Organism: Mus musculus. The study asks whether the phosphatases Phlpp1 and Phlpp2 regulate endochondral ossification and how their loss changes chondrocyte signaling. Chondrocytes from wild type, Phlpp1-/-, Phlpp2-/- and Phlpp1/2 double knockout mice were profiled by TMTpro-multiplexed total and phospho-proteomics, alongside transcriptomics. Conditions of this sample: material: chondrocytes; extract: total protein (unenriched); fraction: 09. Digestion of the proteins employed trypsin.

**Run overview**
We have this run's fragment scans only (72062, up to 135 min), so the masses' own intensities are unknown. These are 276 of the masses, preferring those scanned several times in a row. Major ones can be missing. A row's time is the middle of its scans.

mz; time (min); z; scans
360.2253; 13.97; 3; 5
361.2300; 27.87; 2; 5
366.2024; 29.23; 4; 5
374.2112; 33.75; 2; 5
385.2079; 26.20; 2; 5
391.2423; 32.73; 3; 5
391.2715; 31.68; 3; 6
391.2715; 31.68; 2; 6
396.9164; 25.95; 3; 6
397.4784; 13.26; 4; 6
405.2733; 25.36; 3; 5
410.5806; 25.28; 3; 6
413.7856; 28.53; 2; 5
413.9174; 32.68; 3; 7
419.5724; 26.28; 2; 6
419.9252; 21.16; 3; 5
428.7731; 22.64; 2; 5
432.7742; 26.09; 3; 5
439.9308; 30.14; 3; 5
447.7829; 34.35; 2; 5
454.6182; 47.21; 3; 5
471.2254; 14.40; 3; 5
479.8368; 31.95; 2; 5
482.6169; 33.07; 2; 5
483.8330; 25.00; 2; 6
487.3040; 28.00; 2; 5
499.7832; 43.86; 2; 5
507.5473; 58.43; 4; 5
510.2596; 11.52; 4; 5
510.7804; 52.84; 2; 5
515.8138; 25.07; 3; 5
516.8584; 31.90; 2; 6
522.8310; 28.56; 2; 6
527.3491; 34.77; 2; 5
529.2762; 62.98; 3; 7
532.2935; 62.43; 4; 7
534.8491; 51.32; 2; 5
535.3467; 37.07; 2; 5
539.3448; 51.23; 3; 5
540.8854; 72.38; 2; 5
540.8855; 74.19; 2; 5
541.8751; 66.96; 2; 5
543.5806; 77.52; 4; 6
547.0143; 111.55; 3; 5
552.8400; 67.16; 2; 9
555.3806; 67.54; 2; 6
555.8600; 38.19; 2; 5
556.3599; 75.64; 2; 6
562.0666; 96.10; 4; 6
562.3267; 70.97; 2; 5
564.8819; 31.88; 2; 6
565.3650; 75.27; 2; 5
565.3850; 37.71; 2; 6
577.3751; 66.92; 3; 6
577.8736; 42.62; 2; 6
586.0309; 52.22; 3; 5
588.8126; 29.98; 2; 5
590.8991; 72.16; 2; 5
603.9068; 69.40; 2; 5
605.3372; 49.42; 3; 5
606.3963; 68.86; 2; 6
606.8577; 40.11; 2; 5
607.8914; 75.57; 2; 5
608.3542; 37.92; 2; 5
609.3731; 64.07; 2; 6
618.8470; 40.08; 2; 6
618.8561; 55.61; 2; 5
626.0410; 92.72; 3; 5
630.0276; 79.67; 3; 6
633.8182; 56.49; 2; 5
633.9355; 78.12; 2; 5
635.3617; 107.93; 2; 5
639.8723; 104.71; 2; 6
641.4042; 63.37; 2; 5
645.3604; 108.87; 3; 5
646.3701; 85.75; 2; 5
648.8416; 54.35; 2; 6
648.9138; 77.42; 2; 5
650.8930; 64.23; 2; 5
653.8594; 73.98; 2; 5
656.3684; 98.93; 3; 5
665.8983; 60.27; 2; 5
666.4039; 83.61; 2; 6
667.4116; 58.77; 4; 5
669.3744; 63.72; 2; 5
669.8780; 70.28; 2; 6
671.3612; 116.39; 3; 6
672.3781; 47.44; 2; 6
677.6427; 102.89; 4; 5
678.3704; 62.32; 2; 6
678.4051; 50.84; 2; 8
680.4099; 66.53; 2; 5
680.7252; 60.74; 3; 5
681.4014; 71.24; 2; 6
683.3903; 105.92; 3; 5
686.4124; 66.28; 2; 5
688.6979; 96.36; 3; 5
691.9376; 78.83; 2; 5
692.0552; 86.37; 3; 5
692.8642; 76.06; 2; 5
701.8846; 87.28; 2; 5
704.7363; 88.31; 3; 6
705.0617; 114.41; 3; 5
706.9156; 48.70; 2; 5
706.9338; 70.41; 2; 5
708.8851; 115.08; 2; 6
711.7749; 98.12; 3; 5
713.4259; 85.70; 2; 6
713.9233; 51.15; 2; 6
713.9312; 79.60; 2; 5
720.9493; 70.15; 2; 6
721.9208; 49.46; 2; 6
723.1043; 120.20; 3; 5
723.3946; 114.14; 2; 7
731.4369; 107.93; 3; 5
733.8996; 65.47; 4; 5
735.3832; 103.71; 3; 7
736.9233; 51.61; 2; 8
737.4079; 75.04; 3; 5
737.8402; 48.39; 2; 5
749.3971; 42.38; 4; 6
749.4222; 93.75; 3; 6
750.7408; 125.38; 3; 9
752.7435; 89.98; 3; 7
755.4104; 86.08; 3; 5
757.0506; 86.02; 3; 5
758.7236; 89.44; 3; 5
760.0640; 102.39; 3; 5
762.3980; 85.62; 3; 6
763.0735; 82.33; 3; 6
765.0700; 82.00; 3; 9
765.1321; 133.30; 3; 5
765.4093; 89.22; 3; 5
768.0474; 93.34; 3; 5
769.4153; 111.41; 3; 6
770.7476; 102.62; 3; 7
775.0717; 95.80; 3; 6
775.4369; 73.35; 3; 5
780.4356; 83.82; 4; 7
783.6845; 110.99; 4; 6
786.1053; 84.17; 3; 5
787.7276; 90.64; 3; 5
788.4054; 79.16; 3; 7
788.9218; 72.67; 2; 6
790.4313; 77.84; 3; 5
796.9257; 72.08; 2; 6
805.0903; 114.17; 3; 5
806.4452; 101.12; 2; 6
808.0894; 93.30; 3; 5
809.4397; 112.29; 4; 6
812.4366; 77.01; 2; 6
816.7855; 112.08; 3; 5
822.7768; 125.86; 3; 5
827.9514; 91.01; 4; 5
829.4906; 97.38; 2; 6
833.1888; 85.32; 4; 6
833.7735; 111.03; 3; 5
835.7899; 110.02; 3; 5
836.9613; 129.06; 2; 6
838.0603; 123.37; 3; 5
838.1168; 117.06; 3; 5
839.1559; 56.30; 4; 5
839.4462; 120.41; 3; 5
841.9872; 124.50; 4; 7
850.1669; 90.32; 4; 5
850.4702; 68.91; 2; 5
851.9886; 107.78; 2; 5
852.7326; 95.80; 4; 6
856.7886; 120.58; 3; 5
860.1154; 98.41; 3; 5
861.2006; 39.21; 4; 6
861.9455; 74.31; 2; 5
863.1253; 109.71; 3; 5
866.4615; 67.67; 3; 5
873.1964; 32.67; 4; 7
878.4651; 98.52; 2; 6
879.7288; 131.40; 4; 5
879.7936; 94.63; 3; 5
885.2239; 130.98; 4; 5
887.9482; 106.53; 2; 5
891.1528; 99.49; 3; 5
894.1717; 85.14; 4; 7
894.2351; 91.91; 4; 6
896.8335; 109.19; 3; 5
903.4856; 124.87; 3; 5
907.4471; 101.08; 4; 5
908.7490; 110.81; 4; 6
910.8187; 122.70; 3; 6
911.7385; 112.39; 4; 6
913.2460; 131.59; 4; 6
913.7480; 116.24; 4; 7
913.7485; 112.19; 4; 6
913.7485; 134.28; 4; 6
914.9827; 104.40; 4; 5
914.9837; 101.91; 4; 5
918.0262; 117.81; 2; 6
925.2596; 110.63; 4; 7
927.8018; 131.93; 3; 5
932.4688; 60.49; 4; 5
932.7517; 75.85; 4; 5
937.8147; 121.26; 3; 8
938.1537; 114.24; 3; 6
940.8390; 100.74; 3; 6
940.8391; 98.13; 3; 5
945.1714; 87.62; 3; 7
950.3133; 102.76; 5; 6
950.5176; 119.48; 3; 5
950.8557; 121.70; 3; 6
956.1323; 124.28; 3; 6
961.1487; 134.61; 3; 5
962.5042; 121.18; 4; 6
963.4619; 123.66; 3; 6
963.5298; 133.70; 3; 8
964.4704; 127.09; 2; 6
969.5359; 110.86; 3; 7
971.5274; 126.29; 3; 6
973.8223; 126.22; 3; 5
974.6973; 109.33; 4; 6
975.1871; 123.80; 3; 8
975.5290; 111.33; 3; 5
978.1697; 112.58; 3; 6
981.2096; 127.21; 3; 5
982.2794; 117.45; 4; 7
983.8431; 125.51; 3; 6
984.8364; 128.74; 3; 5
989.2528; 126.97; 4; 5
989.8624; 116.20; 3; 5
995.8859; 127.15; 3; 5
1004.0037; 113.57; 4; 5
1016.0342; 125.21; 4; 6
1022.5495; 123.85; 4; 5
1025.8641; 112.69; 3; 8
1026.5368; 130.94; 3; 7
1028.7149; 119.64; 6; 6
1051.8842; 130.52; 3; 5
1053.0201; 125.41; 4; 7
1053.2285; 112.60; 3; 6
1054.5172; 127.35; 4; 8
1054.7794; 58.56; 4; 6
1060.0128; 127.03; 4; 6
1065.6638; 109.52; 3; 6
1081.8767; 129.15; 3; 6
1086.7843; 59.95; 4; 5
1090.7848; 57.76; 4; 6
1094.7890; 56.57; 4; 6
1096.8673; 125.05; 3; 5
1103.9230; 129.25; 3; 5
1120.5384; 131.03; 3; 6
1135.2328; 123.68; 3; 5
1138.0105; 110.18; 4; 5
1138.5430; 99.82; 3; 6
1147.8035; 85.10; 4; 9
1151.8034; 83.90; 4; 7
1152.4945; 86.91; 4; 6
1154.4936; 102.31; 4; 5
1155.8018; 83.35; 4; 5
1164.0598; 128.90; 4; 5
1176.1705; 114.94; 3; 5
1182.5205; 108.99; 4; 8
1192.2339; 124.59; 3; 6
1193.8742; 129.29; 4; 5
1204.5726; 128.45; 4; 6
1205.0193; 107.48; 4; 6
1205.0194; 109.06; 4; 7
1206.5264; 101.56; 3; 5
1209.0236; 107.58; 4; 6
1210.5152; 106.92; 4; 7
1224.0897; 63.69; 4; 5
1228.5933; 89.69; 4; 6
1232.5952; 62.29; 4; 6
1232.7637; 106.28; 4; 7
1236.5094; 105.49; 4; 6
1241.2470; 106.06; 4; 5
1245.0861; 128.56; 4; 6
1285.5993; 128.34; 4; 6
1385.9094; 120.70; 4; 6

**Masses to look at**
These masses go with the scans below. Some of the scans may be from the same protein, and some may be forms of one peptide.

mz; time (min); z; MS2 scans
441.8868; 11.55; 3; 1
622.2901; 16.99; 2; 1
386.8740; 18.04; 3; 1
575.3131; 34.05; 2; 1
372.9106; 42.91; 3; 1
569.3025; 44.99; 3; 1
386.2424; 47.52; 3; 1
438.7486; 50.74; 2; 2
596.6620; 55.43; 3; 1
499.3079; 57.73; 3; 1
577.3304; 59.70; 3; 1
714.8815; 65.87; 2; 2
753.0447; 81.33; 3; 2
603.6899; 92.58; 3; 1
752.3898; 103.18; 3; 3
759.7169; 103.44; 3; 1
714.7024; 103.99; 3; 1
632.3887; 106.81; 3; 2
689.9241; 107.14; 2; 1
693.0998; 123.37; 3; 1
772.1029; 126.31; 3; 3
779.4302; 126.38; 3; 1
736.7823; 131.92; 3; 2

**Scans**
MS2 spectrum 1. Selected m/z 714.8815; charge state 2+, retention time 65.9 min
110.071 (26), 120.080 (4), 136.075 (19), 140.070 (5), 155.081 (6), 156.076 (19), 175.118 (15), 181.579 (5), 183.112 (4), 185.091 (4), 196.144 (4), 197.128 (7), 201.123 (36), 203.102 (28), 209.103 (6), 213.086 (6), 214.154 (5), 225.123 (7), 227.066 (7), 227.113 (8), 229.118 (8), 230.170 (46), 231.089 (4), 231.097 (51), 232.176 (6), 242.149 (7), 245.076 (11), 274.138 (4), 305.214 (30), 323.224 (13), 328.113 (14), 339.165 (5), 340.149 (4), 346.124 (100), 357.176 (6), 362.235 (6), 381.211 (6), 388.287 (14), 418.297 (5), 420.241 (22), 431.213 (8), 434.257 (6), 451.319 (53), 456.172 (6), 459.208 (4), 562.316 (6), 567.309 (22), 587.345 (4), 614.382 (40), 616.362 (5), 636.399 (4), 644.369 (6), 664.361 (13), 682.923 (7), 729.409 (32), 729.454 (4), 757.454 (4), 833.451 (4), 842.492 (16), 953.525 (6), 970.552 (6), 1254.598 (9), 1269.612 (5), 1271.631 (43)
What each peak is: 136.075 imm Y; 201.123 int. DI-CO; 203.102 a2; 213.086 b2-H2O; 214.154 int. IQ-CO; 227.066 int. ED-H2O; 229.118 int. DI; 231.097 b2; 242.149 int. IQ; 245.076 int. ED; 305.214 intact tag; 328.113 b3-H2O; 346.124 b3; 357.176 int. DIQ; 431.213 a4; 451.319 y1; 459.208 b4; 614.382 y2; 664.361 y8 2+; 729.409 y3; 842.492 y4; 953.525 y5-NH3; 970.552 y5
Match: TEDIQLDYK[TMTpro], 99%

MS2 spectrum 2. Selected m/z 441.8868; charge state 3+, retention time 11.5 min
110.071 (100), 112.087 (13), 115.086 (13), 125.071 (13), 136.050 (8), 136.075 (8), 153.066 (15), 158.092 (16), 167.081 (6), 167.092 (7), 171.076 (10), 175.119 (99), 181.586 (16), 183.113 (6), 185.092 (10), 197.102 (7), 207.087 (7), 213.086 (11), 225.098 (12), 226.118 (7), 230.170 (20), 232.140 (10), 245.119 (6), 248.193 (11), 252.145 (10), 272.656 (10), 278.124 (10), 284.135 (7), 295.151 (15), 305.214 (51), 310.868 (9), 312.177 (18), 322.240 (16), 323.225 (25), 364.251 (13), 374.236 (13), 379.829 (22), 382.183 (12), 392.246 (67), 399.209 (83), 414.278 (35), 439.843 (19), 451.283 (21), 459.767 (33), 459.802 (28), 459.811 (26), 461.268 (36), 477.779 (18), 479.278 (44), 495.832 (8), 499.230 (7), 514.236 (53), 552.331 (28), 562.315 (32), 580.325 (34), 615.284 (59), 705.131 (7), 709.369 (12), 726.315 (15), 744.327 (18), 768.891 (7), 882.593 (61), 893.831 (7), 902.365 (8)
What each peak is: 110.071 imm H; 112.087 imm R-NH3; 158.092 y1-NH3; 175.119 y1; 197.102 int. SH-CO; 207.087 int. SH-H2O; 225.098 int. SH; 295.151 y2-NH3; 305.214 intact tag; 312.177 y2; 364.251 a1; 382.183 y3-NH3; 392.246 b1; 399.209 y3; 451.283 a2; 461.268 b2-H2O; 479.278 b2; 514.236 y4; 552.331 a3; 562.315 b3-H2O; 580.325 b3; 615.284 y5; 709.369 b4; 726.315 y6-H2O; 744.327 y6
Match: [TMTpro]-SSTETDSHR, 99%

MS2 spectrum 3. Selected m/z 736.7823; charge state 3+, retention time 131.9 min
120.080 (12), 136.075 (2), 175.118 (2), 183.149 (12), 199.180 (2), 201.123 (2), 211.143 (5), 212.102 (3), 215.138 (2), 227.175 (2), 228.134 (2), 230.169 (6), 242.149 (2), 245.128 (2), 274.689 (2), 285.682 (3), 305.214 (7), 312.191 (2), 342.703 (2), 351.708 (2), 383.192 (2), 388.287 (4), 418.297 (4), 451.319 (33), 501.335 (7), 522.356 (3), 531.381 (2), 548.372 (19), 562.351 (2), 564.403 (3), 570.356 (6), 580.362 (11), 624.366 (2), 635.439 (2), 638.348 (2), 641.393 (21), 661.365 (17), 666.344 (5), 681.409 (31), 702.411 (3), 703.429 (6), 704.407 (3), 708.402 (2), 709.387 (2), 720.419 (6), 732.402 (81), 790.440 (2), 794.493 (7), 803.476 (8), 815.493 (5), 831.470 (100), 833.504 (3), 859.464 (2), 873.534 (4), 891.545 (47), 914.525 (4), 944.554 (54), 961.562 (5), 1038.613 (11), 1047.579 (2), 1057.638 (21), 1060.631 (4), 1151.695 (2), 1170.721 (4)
What each peak is: 120.080 imm F; 183.149 int. PI-CO; 199.180 int. LL-CO; 211.143 int. PI; 215.138 int. IT; 227.175 int. LL; 245.128 int. FP; 305.214 intact tag; 312.191 int. PIT; 451.319 y1; 501.335 b2; 562.351 y2-H2O; 580.362 y2; 661.365 b3; 681.409 y3; 704.407 a4; 732.402 b4; 794.493 y4; 803.476 a5; 831.470 b5; 873.534 y5-H2O; 891.545 y5; 944.554 b6; 1038.613 y6; 1057.638 b7; 1151.695 y7; 1170.721 b8
Match: [TMTpro]-PVC[Carbamidomethyl]AVLLLFPITEK[TMTpro], 99%

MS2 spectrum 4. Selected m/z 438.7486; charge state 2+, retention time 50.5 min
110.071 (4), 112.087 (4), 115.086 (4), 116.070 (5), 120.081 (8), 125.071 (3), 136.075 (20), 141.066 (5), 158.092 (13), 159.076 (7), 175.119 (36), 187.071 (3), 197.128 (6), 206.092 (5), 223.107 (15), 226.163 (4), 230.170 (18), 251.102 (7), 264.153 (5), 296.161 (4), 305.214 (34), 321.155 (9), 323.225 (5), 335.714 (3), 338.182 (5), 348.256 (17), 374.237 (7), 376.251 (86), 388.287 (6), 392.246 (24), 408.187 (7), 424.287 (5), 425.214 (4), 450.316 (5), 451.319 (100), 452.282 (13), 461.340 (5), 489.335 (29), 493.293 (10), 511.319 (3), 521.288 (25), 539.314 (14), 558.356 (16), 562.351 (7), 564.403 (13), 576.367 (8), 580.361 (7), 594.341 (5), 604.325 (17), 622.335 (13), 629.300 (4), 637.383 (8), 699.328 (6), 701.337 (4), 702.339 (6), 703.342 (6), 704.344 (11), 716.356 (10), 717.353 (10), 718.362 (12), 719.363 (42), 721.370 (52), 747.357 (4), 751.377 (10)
What each peak is: no assignments
Match: unassigned

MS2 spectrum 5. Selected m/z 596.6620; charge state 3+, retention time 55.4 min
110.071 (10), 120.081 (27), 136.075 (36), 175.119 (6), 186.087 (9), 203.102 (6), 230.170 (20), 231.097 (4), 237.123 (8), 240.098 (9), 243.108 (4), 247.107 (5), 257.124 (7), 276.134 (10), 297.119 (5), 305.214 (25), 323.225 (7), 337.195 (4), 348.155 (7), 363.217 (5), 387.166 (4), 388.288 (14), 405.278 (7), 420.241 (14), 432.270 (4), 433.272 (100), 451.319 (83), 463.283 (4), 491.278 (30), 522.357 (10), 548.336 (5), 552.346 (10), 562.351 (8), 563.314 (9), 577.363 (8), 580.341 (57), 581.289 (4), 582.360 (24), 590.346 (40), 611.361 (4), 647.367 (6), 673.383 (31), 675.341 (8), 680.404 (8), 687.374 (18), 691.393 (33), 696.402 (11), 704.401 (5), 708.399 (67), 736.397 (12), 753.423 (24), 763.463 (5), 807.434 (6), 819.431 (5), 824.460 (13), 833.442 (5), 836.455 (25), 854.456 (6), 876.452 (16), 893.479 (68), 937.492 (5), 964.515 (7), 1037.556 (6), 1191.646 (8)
What each peak is: 120.081 imm F; 186.087 int. QG; 243.108 int. AGN; 257.124 int. QQ; 276.134 int. FQ; 305.214 intact tag; 405.278 a1; 433.272 b1; 451.319 y1; 552.346 a2; 563.314 b2-NH3; 580.341 b2; 582.360 y2; 680.404 a3; 696.402 y3; 708.399 b3; 736.397 y4-NH3; 753.423 y4; 807.434 y5-NH3; 819.431 b4-NH3; 824.460 y5; 836.455 b4; 876.452 b5-NH3; 893.479 b5; 964.515 b6
Match: [TMTpro]-QFQQGAAGNMK[TMTpro], 99%

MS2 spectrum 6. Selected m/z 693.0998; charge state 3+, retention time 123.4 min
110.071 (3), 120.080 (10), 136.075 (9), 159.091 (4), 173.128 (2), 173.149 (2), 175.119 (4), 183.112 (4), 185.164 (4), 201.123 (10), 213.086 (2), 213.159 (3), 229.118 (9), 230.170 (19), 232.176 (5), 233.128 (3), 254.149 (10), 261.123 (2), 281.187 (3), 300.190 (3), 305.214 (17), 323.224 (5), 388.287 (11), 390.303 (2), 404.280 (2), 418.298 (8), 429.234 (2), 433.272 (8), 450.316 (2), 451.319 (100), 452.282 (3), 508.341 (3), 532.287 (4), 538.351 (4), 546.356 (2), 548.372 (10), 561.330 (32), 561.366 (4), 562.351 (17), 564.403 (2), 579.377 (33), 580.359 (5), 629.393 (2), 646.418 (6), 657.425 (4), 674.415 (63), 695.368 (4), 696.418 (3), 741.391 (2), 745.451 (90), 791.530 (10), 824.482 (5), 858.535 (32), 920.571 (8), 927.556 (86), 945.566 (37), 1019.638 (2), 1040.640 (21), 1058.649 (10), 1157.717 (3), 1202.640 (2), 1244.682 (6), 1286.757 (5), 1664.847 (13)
What each peak is: 173.128 int. LS-CO; 183.112 int. LS-H2O; 185.164 int. LV-CO; 201.123 int. LS; 213.159 int. LV; 229.118 int. VE; 300.190 int. SLV; 305.214 intact tag; 429.234 int. SLVE; 433.272 b1; 451.319 y1; 561.330 b2; 561.366 y2-H2O; 562.351 y2-NH3; 579.377 y2; 646.418 a3; 674.415 b3; 745.451 b4; 791.530 y4; 858.535 b5; 920.571 y5; 927.556 b6-H2O; 945.566 b6; 1019.638 y6; 1040.640 b7-H2O; 1058.649 b7; 1157.717 b8; 1286.757 b9
Match: [TMTpro]-QQLALSLVEVLQK[TMTpro], 99%

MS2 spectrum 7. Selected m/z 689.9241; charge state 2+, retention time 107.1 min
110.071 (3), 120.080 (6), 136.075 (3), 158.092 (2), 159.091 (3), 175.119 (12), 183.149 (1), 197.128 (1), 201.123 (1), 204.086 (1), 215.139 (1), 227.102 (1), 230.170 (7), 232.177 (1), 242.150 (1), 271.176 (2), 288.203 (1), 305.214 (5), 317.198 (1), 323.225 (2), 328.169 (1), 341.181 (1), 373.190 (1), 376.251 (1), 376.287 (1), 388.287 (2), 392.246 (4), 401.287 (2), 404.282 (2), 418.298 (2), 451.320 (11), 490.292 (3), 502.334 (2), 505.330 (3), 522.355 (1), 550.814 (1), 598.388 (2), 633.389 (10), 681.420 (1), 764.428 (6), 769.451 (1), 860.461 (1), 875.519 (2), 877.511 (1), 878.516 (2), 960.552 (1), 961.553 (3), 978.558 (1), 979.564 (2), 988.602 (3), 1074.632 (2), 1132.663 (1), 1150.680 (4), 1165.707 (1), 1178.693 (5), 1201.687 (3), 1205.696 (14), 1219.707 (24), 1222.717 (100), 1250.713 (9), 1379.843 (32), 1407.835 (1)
What each peak is: 158.092 y1-NH3; 175.119 y1; 271.176 y2-NH3; 288.203 y2; 305.214 intact tag; 392.246 b1; 401.287 y3; 502.334 y4; 505.330 b2; 598.388 y5-NH3; 633.389 b3; 764.428 b4; 877.511 b5; 960.552 b6-H2O; 978.558 b6
Match: [TMTpro]-SIQMLTLLR, 99%

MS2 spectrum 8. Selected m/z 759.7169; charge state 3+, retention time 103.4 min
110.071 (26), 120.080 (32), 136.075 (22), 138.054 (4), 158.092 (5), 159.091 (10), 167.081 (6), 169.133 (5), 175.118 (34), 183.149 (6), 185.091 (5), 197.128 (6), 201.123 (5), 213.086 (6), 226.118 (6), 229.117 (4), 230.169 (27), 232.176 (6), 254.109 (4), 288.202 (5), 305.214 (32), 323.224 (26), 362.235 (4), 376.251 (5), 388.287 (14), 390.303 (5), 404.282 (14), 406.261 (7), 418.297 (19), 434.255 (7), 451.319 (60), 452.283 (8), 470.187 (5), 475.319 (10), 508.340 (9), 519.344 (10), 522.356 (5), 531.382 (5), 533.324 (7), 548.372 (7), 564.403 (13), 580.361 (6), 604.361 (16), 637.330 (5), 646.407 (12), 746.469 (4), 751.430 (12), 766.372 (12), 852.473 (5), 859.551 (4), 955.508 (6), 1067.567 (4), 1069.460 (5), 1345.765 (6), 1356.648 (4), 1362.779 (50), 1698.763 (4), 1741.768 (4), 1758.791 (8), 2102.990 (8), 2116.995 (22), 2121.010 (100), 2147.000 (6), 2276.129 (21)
What each peak is: 136.075 imm Y; 158.092 y1-NH3; 175.118 y1; 305.214 intact tag; 406.261 b1; 519.344 b2; 637.330 y5; 766.372 y6; 1069.460 y9; 1741.768 y16-NH3; 1758.791 y16
Match: [TMTpro]-TIPGTALVEMGDEYAVER plus a sodium ion in place of a proton (+21.982 Da), site not determined, 40%

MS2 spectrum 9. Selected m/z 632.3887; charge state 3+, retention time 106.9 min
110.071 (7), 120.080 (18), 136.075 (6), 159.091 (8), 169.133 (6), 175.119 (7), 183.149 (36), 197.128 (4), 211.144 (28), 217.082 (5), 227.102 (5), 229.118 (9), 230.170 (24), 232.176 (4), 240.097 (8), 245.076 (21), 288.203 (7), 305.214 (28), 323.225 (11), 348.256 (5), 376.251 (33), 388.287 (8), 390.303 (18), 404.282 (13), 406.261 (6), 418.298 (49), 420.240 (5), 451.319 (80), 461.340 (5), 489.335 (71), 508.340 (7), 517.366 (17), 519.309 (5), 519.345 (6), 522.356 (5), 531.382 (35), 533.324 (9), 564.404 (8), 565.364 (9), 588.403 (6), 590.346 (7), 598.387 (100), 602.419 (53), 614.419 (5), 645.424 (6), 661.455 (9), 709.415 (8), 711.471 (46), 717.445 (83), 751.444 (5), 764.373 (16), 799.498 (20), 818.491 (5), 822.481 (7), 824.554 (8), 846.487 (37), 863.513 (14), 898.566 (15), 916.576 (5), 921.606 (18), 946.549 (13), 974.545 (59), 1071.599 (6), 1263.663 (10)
What each peak is: 120.080 imm F; 183.149 int. PL-CO; 211.144 int. PL; 217.082 int. DE-CO; 229.118 int. ID; 245.076 int. DE; 305.214 intact tag; 348.256 a1; 376.251 b1; 451.319 y1; 461.340 a2; 489.335 b2; 598.387 y2; 602.419 b3; 711.471 y3; 717.445 b4; 751.444 y10-H2O 2+; 818.491 a5; 824.554 y4; 846.487 b5; 921.606 y5; 946.549 a6; 974.545 b6; 1071.599 b7
Match: [TMTpro]-AIIDEQPLIFK[TMTpro], 99%

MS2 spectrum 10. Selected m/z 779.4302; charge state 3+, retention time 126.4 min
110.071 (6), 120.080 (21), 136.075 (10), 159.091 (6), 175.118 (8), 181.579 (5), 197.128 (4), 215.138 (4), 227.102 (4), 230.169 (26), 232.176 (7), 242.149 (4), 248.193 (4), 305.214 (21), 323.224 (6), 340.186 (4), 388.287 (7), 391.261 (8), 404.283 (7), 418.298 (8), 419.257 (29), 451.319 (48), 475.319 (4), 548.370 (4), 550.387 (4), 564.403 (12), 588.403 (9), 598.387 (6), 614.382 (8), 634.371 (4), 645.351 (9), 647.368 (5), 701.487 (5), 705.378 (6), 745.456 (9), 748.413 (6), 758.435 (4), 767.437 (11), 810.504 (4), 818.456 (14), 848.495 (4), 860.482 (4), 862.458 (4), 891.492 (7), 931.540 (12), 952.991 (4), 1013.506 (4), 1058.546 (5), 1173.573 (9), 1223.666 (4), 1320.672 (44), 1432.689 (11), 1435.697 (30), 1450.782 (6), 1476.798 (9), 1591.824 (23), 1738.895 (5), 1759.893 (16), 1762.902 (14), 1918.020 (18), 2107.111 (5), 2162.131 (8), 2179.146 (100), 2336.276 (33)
What each peak is: 120.080 imm F; 305.214 intact tag; 340.186 int. PEL; 391.261 a1; 419.257 b1; 451.319 y1; 598.387 y2; 645.351 b3; 745.456 y3; 758.435 b4; 860.482 y4; 1223.666 y7; 1450.782 y9; 1476.798 b10; 1591.824 b11; 1738.895 b12; 1918.020 y13; 2336.276 p
Match: [TMTpro]-NPELQNLLLDDFFK[TMTpro] with a sodium ion in place of a proton (+21.982 Da); the site is not settled, 90%

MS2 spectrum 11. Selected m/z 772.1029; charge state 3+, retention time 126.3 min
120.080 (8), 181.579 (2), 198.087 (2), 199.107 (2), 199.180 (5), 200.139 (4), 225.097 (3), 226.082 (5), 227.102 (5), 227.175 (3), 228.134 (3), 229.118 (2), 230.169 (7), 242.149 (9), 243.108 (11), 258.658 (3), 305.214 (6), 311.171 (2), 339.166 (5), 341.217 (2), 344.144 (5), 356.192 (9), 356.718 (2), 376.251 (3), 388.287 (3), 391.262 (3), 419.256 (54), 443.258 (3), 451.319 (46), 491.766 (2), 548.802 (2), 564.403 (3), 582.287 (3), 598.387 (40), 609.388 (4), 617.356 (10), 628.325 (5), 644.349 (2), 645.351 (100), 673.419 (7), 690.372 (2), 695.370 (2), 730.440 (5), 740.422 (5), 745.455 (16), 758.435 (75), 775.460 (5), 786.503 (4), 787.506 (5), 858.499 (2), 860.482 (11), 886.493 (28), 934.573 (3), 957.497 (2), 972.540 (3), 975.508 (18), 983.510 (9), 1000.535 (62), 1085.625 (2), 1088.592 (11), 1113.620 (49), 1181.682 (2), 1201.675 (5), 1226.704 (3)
Compared with scan 10, the neutral mass is about 21.98 Da lighter. The peaks in common include that scan's b1, b3, b4, y1, y2, y3 and y4. Shifted by that mass: that scan's y7 to 1201.675.
What each peak is: 120.080 imm F; 199.107 int. PE-CO; 199.180 int. LL-CO; 200.139 int. NL-CO; 227.102 int. PE; 227.175 int. LL; 228.134 int. NL; 229.118 int. LD; 242.149 int. LQ; 243.108 int. QN; 305.214 intact tag; 341.217 int. NLL; 344.144 int. LDD; 356.192 int. LQN; 391.262 a1; 419.256 b1; 451.319 y1; 582.287 int. PELQN; 598.387 y2; 617.356 a3; 628.325 b3-NH3; 645.351 b3; 695.370 int. PELQNL; 730.440 a4; 740.422 b4-H2O; 745.455 y3; 758.435 b4; 858.499 a5; 860.482 y4; 886.493 b5; 957.497 y5-H2O; 972.540 a6; 975.508 y5; 983.510 b6-NH3; 1000.535 b6; 1085.625 a7; 1088.592 y6; 1113.620 b7; 1201.675 y7; 1226.704 b8
Match: [TMTpro]-NPELQNLLLDDFFK[TMTpro], 99%

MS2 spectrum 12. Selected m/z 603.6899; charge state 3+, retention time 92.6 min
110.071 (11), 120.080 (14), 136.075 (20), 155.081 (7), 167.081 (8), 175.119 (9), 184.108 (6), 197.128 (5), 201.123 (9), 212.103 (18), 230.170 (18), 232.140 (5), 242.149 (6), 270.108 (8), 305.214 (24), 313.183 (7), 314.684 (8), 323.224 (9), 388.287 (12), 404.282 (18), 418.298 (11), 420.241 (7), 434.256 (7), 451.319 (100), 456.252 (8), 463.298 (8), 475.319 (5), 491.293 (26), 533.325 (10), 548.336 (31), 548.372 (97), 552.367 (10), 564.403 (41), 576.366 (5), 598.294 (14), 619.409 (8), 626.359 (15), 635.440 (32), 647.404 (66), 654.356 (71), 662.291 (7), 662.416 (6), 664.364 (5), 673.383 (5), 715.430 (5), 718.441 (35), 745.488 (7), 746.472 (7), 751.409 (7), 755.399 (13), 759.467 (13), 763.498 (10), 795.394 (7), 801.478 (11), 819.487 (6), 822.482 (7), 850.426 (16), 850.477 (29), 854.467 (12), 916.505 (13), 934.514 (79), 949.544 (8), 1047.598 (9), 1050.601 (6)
What each peak is: 136.075 imm Y; 305.214 intact tag; 451.319 y1; 463.298 a1; 491.293 b1; 548.372 y2; 626.359 a2; 654.356 b2; 662.416 y3; 751.409 b3; 759.467 y4; 822.482 a4; 850.477 b4; 949.544 b5; 1050.601 b6
Match: [TMTpro]-WYPVVTPNPK[TMTpro], 99%

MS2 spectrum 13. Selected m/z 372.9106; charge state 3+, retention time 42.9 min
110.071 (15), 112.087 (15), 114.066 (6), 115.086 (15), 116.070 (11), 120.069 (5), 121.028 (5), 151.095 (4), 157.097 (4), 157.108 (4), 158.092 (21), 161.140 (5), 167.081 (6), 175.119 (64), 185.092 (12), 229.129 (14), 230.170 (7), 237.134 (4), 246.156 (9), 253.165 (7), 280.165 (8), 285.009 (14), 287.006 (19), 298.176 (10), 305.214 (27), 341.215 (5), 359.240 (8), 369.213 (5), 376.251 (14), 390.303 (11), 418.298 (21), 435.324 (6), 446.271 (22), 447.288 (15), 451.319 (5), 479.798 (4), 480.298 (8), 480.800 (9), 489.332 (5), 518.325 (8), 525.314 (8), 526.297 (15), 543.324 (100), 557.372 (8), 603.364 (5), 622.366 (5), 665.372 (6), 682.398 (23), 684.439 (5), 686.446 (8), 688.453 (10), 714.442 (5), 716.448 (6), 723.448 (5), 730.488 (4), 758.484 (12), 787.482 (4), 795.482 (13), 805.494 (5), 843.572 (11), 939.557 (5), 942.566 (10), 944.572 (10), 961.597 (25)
What each peak is: 112.087 imm R-NH3; 157.097 int. PS-CO; 157.108 y1-H2O; 158.092 y1-NH3; 167.081 int. PS-H2O; 175.119 y1; 185.092 int. PS; 229.129 y2-NH3; 246.156 y2; 280.165 int. PSI-H2O; 298.176 int. PSI; 305.214 intact tag; 359.240 y3; 369.213 int. PSIA; 390.303 a1; 418.298 b1; 446.271 y4; 525.314 y5-H2O; 526.297 y5-NH3; 543.324 y5; 557.372 b2-NH3; 682.398 y6-NH3; 730.488 a4; 758.484 b4
Match: [TMTpro]-LRPSIAR, 90% or [TMTpro]-LRPSLAR, 5%
Leucine and isoleucine cannot be told apart here.

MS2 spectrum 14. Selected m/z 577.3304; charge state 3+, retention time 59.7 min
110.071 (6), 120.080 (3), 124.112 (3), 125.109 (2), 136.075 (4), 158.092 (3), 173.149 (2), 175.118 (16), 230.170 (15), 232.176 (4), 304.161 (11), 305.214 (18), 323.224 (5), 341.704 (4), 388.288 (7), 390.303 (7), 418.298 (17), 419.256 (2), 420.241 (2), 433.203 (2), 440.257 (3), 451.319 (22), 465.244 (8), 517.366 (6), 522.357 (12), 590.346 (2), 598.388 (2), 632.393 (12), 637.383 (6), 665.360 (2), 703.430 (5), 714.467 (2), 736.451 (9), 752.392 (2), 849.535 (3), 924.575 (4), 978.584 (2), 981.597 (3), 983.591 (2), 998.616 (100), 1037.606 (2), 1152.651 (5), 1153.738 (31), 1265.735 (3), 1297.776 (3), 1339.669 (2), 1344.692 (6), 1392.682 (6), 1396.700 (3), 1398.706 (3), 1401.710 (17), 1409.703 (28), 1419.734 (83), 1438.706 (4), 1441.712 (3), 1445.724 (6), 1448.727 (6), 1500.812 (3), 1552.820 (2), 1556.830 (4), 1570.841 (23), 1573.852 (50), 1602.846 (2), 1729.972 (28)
What each peak is: 158.092 y1-NH3; 175.118 y1; 304.161 y2; 305.214 intact tag; 433.203 y3; 465.244 b1; 665.360 b3; 752.392 b4; 978.584 y5; 1152.651 y7; 1265.735 y8; 1297.776 b6; 1729.972 p
Match: [TMTpro]-C[Carbamidomethyl]LSSLK[TMTpro]EER, 90%

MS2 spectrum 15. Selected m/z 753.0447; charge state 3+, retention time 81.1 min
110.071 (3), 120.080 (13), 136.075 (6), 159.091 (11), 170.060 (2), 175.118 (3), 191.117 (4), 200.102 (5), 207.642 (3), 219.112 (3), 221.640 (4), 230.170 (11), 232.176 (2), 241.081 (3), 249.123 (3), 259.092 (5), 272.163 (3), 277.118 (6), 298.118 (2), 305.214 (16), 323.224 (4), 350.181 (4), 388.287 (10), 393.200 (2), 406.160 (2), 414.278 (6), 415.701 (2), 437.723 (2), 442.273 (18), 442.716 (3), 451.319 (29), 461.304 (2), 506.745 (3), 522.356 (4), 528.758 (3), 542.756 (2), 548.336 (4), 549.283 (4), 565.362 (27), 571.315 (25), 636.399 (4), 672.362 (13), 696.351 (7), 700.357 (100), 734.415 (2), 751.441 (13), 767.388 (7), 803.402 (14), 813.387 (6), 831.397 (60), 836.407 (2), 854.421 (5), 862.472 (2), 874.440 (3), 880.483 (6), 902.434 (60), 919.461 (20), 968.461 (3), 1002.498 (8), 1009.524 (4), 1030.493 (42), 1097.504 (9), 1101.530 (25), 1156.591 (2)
What each peak is: 110.071 imm H; 120.080 imm F; 159.091 imm W; 191.117 int. AF-CO; 200.102 int. AQ; 219.112 int. AF; 221.640 b1 2+; 241.081 int. EE-H2O; 249.123 int. FE-CO; 259.092 int. EE; 277.118 int. FE; 305.214 intact tag; 406.160 int. FEE; 414.278 a1; 442.273 b1; 442.716 b5-H2O 2+; 451.319 y1; 506.745 b6-H2O 2+; 542.756 b7-NH3 2+; 548.336 y2-NH3; 565.362 y2; 571.315 b2; 672.362 a3; 700.357 b3; 734.415 y3-NH3; 751.441 y3; 803.402 a4; 813.387 b4-H2O; 831.397 b4; 862.472 y4-H2O; 874.440 a5; 880.483 y4; 902.434 b5; 1002.498 a6; 1009.524 y5; 1030.493 b6; 1101.530 b7; 1156.591 y6
Match: [TMTpro]-HEEMAQAFEEWNK[TMTpro], 99%

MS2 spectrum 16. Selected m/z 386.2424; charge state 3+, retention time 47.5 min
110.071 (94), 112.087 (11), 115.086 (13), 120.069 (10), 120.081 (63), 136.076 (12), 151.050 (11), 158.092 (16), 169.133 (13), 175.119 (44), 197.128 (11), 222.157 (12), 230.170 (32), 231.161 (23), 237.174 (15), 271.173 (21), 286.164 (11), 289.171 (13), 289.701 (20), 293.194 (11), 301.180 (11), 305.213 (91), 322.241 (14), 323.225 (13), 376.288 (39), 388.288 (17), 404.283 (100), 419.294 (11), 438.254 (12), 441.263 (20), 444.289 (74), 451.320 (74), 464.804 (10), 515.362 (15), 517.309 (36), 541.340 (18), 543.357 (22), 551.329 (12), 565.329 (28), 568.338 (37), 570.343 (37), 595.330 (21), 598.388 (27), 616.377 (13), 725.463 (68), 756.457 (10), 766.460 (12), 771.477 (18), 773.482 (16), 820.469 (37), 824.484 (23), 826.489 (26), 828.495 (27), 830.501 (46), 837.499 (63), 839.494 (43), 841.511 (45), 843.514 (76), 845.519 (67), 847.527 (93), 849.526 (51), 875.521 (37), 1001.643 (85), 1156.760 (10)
What each peak is: 110.071 imm H; 112.087 imm R-NH3; 158.092 y1-NH3; 175.119 y1; 271.173 b2 2+; 305.213 intact tag; 376.288 a1; 404.283 b1; 517.309 y5; 541.340 b2; 616.377 y6
Match: [TMTpro]-VHVAASLR, 95%

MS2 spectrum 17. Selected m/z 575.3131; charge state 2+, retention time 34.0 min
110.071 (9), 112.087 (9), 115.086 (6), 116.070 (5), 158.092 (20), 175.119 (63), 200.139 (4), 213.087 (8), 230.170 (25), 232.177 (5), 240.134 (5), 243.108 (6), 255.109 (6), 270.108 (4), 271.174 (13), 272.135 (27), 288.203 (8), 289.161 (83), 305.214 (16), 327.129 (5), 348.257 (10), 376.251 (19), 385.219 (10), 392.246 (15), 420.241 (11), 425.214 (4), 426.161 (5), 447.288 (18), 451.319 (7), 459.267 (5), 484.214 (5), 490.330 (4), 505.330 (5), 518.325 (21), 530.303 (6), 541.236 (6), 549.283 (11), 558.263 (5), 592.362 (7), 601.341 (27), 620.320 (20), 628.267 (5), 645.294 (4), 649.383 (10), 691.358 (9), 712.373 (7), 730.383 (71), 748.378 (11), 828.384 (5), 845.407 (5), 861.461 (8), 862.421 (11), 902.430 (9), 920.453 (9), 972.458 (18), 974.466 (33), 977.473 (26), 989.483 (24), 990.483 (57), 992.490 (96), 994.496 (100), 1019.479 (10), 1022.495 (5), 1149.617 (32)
What each peak is: 112.087 imm R-NH3; 158.092 y1-NH3; 175.119 y1; 270.108 int. GPD; 272.135 y2-NH3; 289.161 y2; 305.214 intact tag; 327.129 int. PDN; 392.246 b1; 484.214 y4-NH3; 505.330 b2; 541.236 y5-NH3; 558.263 y5; 592.362 b3; 628.267 y6-NH3; 645.294 y6; 649.383 b4; 861.461 b6; 1149.617 p
Match: [TMTpro]-SLSGPDNR, 99%

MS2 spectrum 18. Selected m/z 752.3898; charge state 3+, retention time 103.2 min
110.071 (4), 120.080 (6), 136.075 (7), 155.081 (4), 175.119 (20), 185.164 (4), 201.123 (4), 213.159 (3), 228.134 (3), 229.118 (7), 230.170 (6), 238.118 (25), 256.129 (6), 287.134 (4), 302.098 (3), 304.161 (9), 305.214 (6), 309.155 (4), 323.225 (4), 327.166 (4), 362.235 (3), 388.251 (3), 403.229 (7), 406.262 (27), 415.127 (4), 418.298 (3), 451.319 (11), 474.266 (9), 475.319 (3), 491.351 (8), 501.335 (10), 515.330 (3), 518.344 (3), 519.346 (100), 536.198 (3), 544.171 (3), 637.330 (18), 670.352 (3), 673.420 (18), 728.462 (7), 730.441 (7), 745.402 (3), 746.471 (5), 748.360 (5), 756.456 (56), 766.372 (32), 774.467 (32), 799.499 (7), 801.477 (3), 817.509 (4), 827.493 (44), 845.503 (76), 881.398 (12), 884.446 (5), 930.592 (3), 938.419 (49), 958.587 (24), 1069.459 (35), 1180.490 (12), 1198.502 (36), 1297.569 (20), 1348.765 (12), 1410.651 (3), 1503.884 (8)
What each peak is: 136.075 imm Y; 155.081 int. PG; 175.119 y1; 185.164 int. LV-CO; 201.123 int. VE-CO; 213.159 int. LV; 229.118 int. VE; 238.118 int. PGT-H2O; 256.129 int. PGT; 287.134 y2-NH3; 302.098 int. GDE; 304.161 y2; 305.214 intact tag; 327.166 int. PGTA; 403.229 y3; 406.262 b1; 474.266 y4; 491.351 a2; 501.335 b2-H2O; 519.346 b2; 637.330 y5; 673.420 b4; 746.471 a5; 748.360 y6-H2O; 756.456 b5-H2O; 766.372 y6; 774.467 b5; 817.509 a6; 827.493 b6-H2O; 845.503 b6; 881.398 y7; 930.592 a7; 938.419 y8; 958.587 b7; 1069.459 y9; 1180.490 y10-H2O; 1198.502 y10; 1297.569 y11; 1410.651 y12
Match: [TMTpro]-TIPGTALVEMGDEYAVER, 99%

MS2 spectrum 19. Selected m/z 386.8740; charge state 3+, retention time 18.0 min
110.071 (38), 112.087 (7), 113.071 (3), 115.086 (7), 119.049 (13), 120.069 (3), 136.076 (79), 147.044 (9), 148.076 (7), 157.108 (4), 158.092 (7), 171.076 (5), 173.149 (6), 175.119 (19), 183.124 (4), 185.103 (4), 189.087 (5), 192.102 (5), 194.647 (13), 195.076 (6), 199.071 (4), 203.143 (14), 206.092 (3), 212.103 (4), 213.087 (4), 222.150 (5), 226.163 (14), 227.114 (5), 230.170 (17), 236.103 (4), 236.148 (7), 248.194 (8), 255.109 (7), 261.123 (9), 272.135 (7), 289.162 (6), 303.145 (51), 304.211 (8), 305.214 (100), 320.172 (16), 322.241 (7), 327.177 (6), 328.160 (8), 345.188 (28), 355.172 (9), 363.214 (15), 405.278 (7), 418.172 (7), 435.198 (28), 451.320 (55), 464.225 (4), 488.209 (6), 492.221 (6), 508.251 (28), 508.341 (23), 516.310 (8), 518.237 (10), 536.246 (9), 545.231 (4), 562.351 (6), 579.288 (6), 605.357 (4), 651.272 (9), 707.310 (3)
What each peak is: 112.087 imm R-NH3; 136.076 imm Y; 226.163 y1 2+; 303.145 b2-NH3; 305.214 intact tag; 320.172 b2; 418.172 b3-NH3; 435.198 b3; 451.320 y1; 488.209 int. RDTD; 508.251 a4; 508.341 y2; 518.237 b4-H2O; 536.246 b4; 605.357 y3-H2O; 651.272 b5
Match: YRDTDGK[TMTpro], 95%

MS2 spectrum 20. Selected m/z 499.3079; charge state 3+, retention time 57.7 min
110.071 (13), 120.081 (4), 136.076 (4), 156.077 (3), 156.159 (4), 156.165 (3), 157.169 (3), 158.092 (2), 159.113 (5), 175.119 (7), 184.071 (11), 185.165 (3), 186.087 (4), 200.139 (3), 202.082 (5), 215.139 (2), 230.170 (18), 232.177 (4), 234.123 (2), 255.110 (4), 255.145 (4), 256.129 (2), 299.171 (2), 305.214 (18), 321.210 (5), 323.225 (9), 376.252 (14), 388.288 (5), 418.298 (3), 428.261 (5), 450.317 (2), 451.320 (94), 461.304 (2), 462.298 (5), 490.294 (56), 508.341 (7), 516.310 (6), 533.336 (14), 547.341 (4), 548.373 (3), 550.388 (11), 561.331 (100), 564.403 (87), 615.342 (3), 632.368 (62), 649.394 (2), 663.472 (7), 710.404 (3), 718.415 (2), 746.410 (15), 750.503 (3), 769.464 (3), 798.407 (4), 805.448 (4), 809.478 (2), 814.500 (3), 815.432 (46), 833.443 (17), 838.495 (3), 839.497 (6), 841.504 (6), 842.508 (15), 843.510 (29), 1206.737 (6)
What each peak is: no assignments
Match: unidentified

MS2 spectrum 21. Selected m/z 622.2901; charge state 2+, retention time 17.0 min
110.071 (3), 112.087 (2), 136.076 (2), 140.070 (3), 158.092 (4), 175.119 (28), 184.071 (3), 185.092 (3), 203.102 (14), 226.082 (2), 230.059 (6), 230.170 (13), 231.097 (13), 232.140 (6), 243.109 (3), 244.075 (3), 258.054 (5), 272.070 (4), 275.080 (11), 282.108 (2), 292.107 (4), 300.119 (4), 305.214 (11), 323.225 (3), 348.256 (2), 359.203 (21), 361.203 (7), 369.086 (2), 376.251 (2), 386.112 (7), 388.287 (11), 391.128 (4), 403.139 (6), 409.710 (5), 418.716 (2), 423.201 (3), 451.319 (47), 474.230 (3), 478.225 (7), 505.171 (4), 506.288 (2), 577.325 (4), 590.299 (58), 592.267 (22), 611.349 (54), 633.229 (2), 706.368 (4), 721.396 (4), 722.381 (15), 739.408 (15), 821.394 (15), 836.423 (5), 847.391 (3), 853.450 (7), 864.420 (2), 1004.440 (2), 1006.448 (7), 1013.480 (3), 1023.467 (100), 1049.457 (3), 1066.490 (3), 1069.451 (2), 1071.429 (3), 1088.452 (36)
What each peak is: 203.102 a2; 231.097 b2; 305.214 intact tag; 391.128 b3; 403.139 int. C[Carbamidomethyl]NQ; 418.716 y4-NH3 2+; 451.319 y1; 505.171 b4; 611.349 y2; 633.229 b5; 721.396 y3-H2O; 722.381 y3-NH3; 739.408 y3; 836.423 y4-NH3; 853.450 y4; 1013.480 y5
Match: TEC[Carbamidomethyl]NQC[Carbamidomethyl]K[TMTpro], 98%

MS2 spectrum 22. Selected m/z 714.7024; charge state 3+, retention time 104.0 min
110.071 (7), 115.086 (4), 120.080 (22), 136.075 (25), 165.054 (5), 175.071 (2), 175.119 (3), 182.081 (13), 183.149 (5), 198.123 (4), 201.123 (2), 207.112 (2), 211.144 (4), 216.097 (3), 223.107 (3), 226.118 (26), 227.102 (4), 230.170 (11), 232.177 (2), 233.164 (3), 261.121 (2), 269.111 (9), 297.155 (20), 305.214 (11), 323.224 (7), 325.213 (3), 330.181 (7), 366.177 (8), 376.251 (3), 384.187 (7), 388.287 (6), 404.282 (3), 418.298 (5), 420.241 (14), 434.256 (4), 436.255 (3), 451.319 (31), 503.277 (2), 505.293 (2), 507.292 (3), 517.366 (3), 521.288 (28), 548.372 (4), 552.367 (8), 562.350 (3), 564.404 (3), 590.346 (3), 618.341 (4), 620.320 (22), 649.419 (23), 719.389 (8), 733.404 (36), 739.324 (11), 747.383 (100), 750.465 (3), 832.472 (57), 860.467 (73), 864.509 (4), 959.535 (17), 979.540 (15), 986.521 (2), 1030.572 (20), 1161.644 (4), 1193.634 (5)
What each peak is: 136.075 imm Y; 175.071 int. SS; 182.081 y1; 183.149 int. PL-CO; 198.123 int. PQ-CO; 211.144 int. PL; 226.118 int. PQ; 227.102 int. PE; 261.121 int. YP; 269.111 y2; 297.155 int. PQA; 305.214 intact tag; 384.187 int. PQAS; 420.241 b1; 436.255 int. PLPQ; 503.277 b2-H2O; 507.292 int. PLPQA; 521.288 b2; 590.346 a3; 618.341 b3; 719.389 a4; 739.324 y7; 747.383 b4; 832.472 a5; 860.467 b5; 959.535 b6; 1030.572 b7; 1193.634 b8
Match: [TMTpro]-DTPELVAYPLPQASSSY, 99%

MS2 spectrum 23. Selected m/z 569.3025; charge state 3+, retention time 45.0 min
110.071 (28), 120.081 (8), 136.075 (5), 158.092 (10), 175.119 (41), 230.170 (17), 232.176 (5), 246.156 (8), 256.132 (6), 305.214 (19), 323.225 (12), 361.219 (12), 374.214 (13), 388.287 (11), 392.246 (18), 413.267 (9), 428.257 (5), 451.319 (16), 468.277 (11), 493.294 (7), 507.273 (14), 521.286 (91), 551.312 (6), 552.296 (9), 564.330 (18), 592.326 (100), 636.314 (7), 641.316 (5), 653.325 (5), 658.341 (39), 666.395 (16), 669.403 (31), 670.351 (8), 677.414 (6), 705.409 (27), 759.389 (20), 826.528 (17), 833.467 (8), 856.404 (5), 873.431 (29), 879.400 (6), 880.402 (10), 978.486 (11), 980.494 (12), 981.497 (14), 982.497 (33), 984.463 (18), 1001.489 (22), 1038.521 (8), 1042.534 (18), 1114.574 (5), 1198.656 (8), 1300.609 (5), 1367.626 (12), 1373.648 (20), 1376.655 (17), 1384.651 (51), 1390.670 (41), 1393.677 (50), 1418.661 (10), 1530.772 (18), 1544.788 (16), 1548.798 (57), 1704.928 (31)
What each peak is: 110.071 imm H; 120.081 imm F; 158.092 y1-NH3; 175.119 y1; 246.156 y2; 305.214 intact tag; 374.214 y3; 392.246 b1; 493.294 a2; 521.286 b2; 564.330 a3; 592.326 b3; 641.316 y5-NH3; 658.341 y5; 677.414 a4; 705.409 b4; 759.389 y6; 833.467 b5; 856.404 y7-NH3; 873.431 y7; 984.463 y8-NH3; 1001.489 y8; 1114.574 y9
Match: [TMTpro]-SEAIQNTHFQAR, 99%

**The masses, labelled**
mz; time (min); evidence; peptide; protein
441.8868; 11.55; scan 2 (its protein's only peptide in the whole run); [TMTpro]-SSTETDSHR; Cpt1c (rests on one peptide)
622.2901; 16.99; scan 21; TEC[Carbamidomethyl]NQC[Carbamidomethyl]K[TMTpro]; Ewsr1
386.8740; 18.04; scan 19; YRDTDGK[TMTpro]; Pgd
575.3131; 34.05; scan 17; [TMTpro]-SLSGPDNR; Ewsr1
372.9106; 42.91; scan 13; [TMTpro]-LRPSIAR; Cryzl1
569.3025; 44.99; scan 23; [TMTpro]-SEAIQNTHFQAR; Focad
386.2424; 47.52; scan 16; [TMTpro]-VHVAASLR; Focad
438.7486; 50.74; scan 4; unassigned; -
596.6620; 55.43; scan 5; [TMTpro]-QFQQGAAGNMK[TMTpro]; Srp54
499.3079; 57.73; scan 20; unassigned; -
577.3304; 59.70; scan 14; [TMTpro]-C[Carbamidomethyl]LSSLK[TMTpro]EER; Pgd
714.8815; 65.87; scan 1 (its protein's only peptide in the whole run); TEDIQLDYK[TMTpro]; Mxra8 (rests on one peptide)
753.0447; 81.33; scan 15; [TMTpro]-HEEMAQAFEEWNK[TMTpro]; Pgd
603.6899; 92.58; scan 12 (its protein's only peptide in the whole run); [TMTpro]-WYPVVTPNPK[TMTpro]; Dab2ip (rests on one peptide)
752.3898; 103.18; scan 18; [TMTpro]-TIPGTALVEMGDEYAVER; Hnrnpll
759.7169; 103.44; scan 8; [TMTpro]-TIPGTALVEMGDEYAVER + a sodium ion in place of a proton (+21.982 Da) (site open) (only a guess); Hnrnpll, if the peptide is right
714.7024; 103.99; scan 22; [TMTpro]-DTPELVAYPLPQASSSY; Hnrnpll
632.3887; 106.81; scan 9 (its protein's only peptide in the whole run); [TMTpro]-AIIDEQPLIFK[TMTpro]; Lims1 (rests on one peptide)
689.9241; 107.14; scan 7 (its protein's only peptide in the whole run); [TMTpro]-SIQMLTLLR; Tmed1 (rests on one peptide)
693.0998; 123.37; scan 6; [TMTpro]-QQLALSLVEVLQK[TMTpro]; Focad
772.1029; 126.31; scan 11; [TMTpro]-NPELQNLLLDDFFK[TMTpro]; Pgd
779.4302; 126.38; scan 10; [TMTpro]-NPELQNLLLDDFFK[TMTpro] plus a sodium ion in place of a proton (+21.982 Da), site not determined; Pgd
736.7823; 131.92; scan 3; [TMTpro]-PVC[Carbamidomethyl]AVLLLFPITEK[TMTpro]; Uchl3 (or a close relative)

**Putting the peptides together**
- Scans 6, 16 and 23: 3 peptides of Focadhesin (Focad, A2AKG8). These scans cover residues 378-390, 1157-1164 and 1292-1303 of its 1798 residues.
- Scans 10, 11, 14, 15 and 19: 4 peptides of 6-phosphogluconate dehydrogenase, decarboxylating (Pgd, Q9DCD0). These scans cover residues 213-225, 242-248, 289-297 and 383-396 of its 483 residues.
- Scans 17 and 21: 2 peptides of RNA-binding protein EWS (Ewsr1, Q61545). These scans cover residues 293-300 and 537-543 of its 655 residues.
- Scans 18 and 22: 2 peptides of Heterogeneous nuclear ribonucleoprotein L-like (Hnrnpll, Q921F4). These scans cover residues 359-375 and 419-436 of its 591 residues. Scan 8 may belong here too.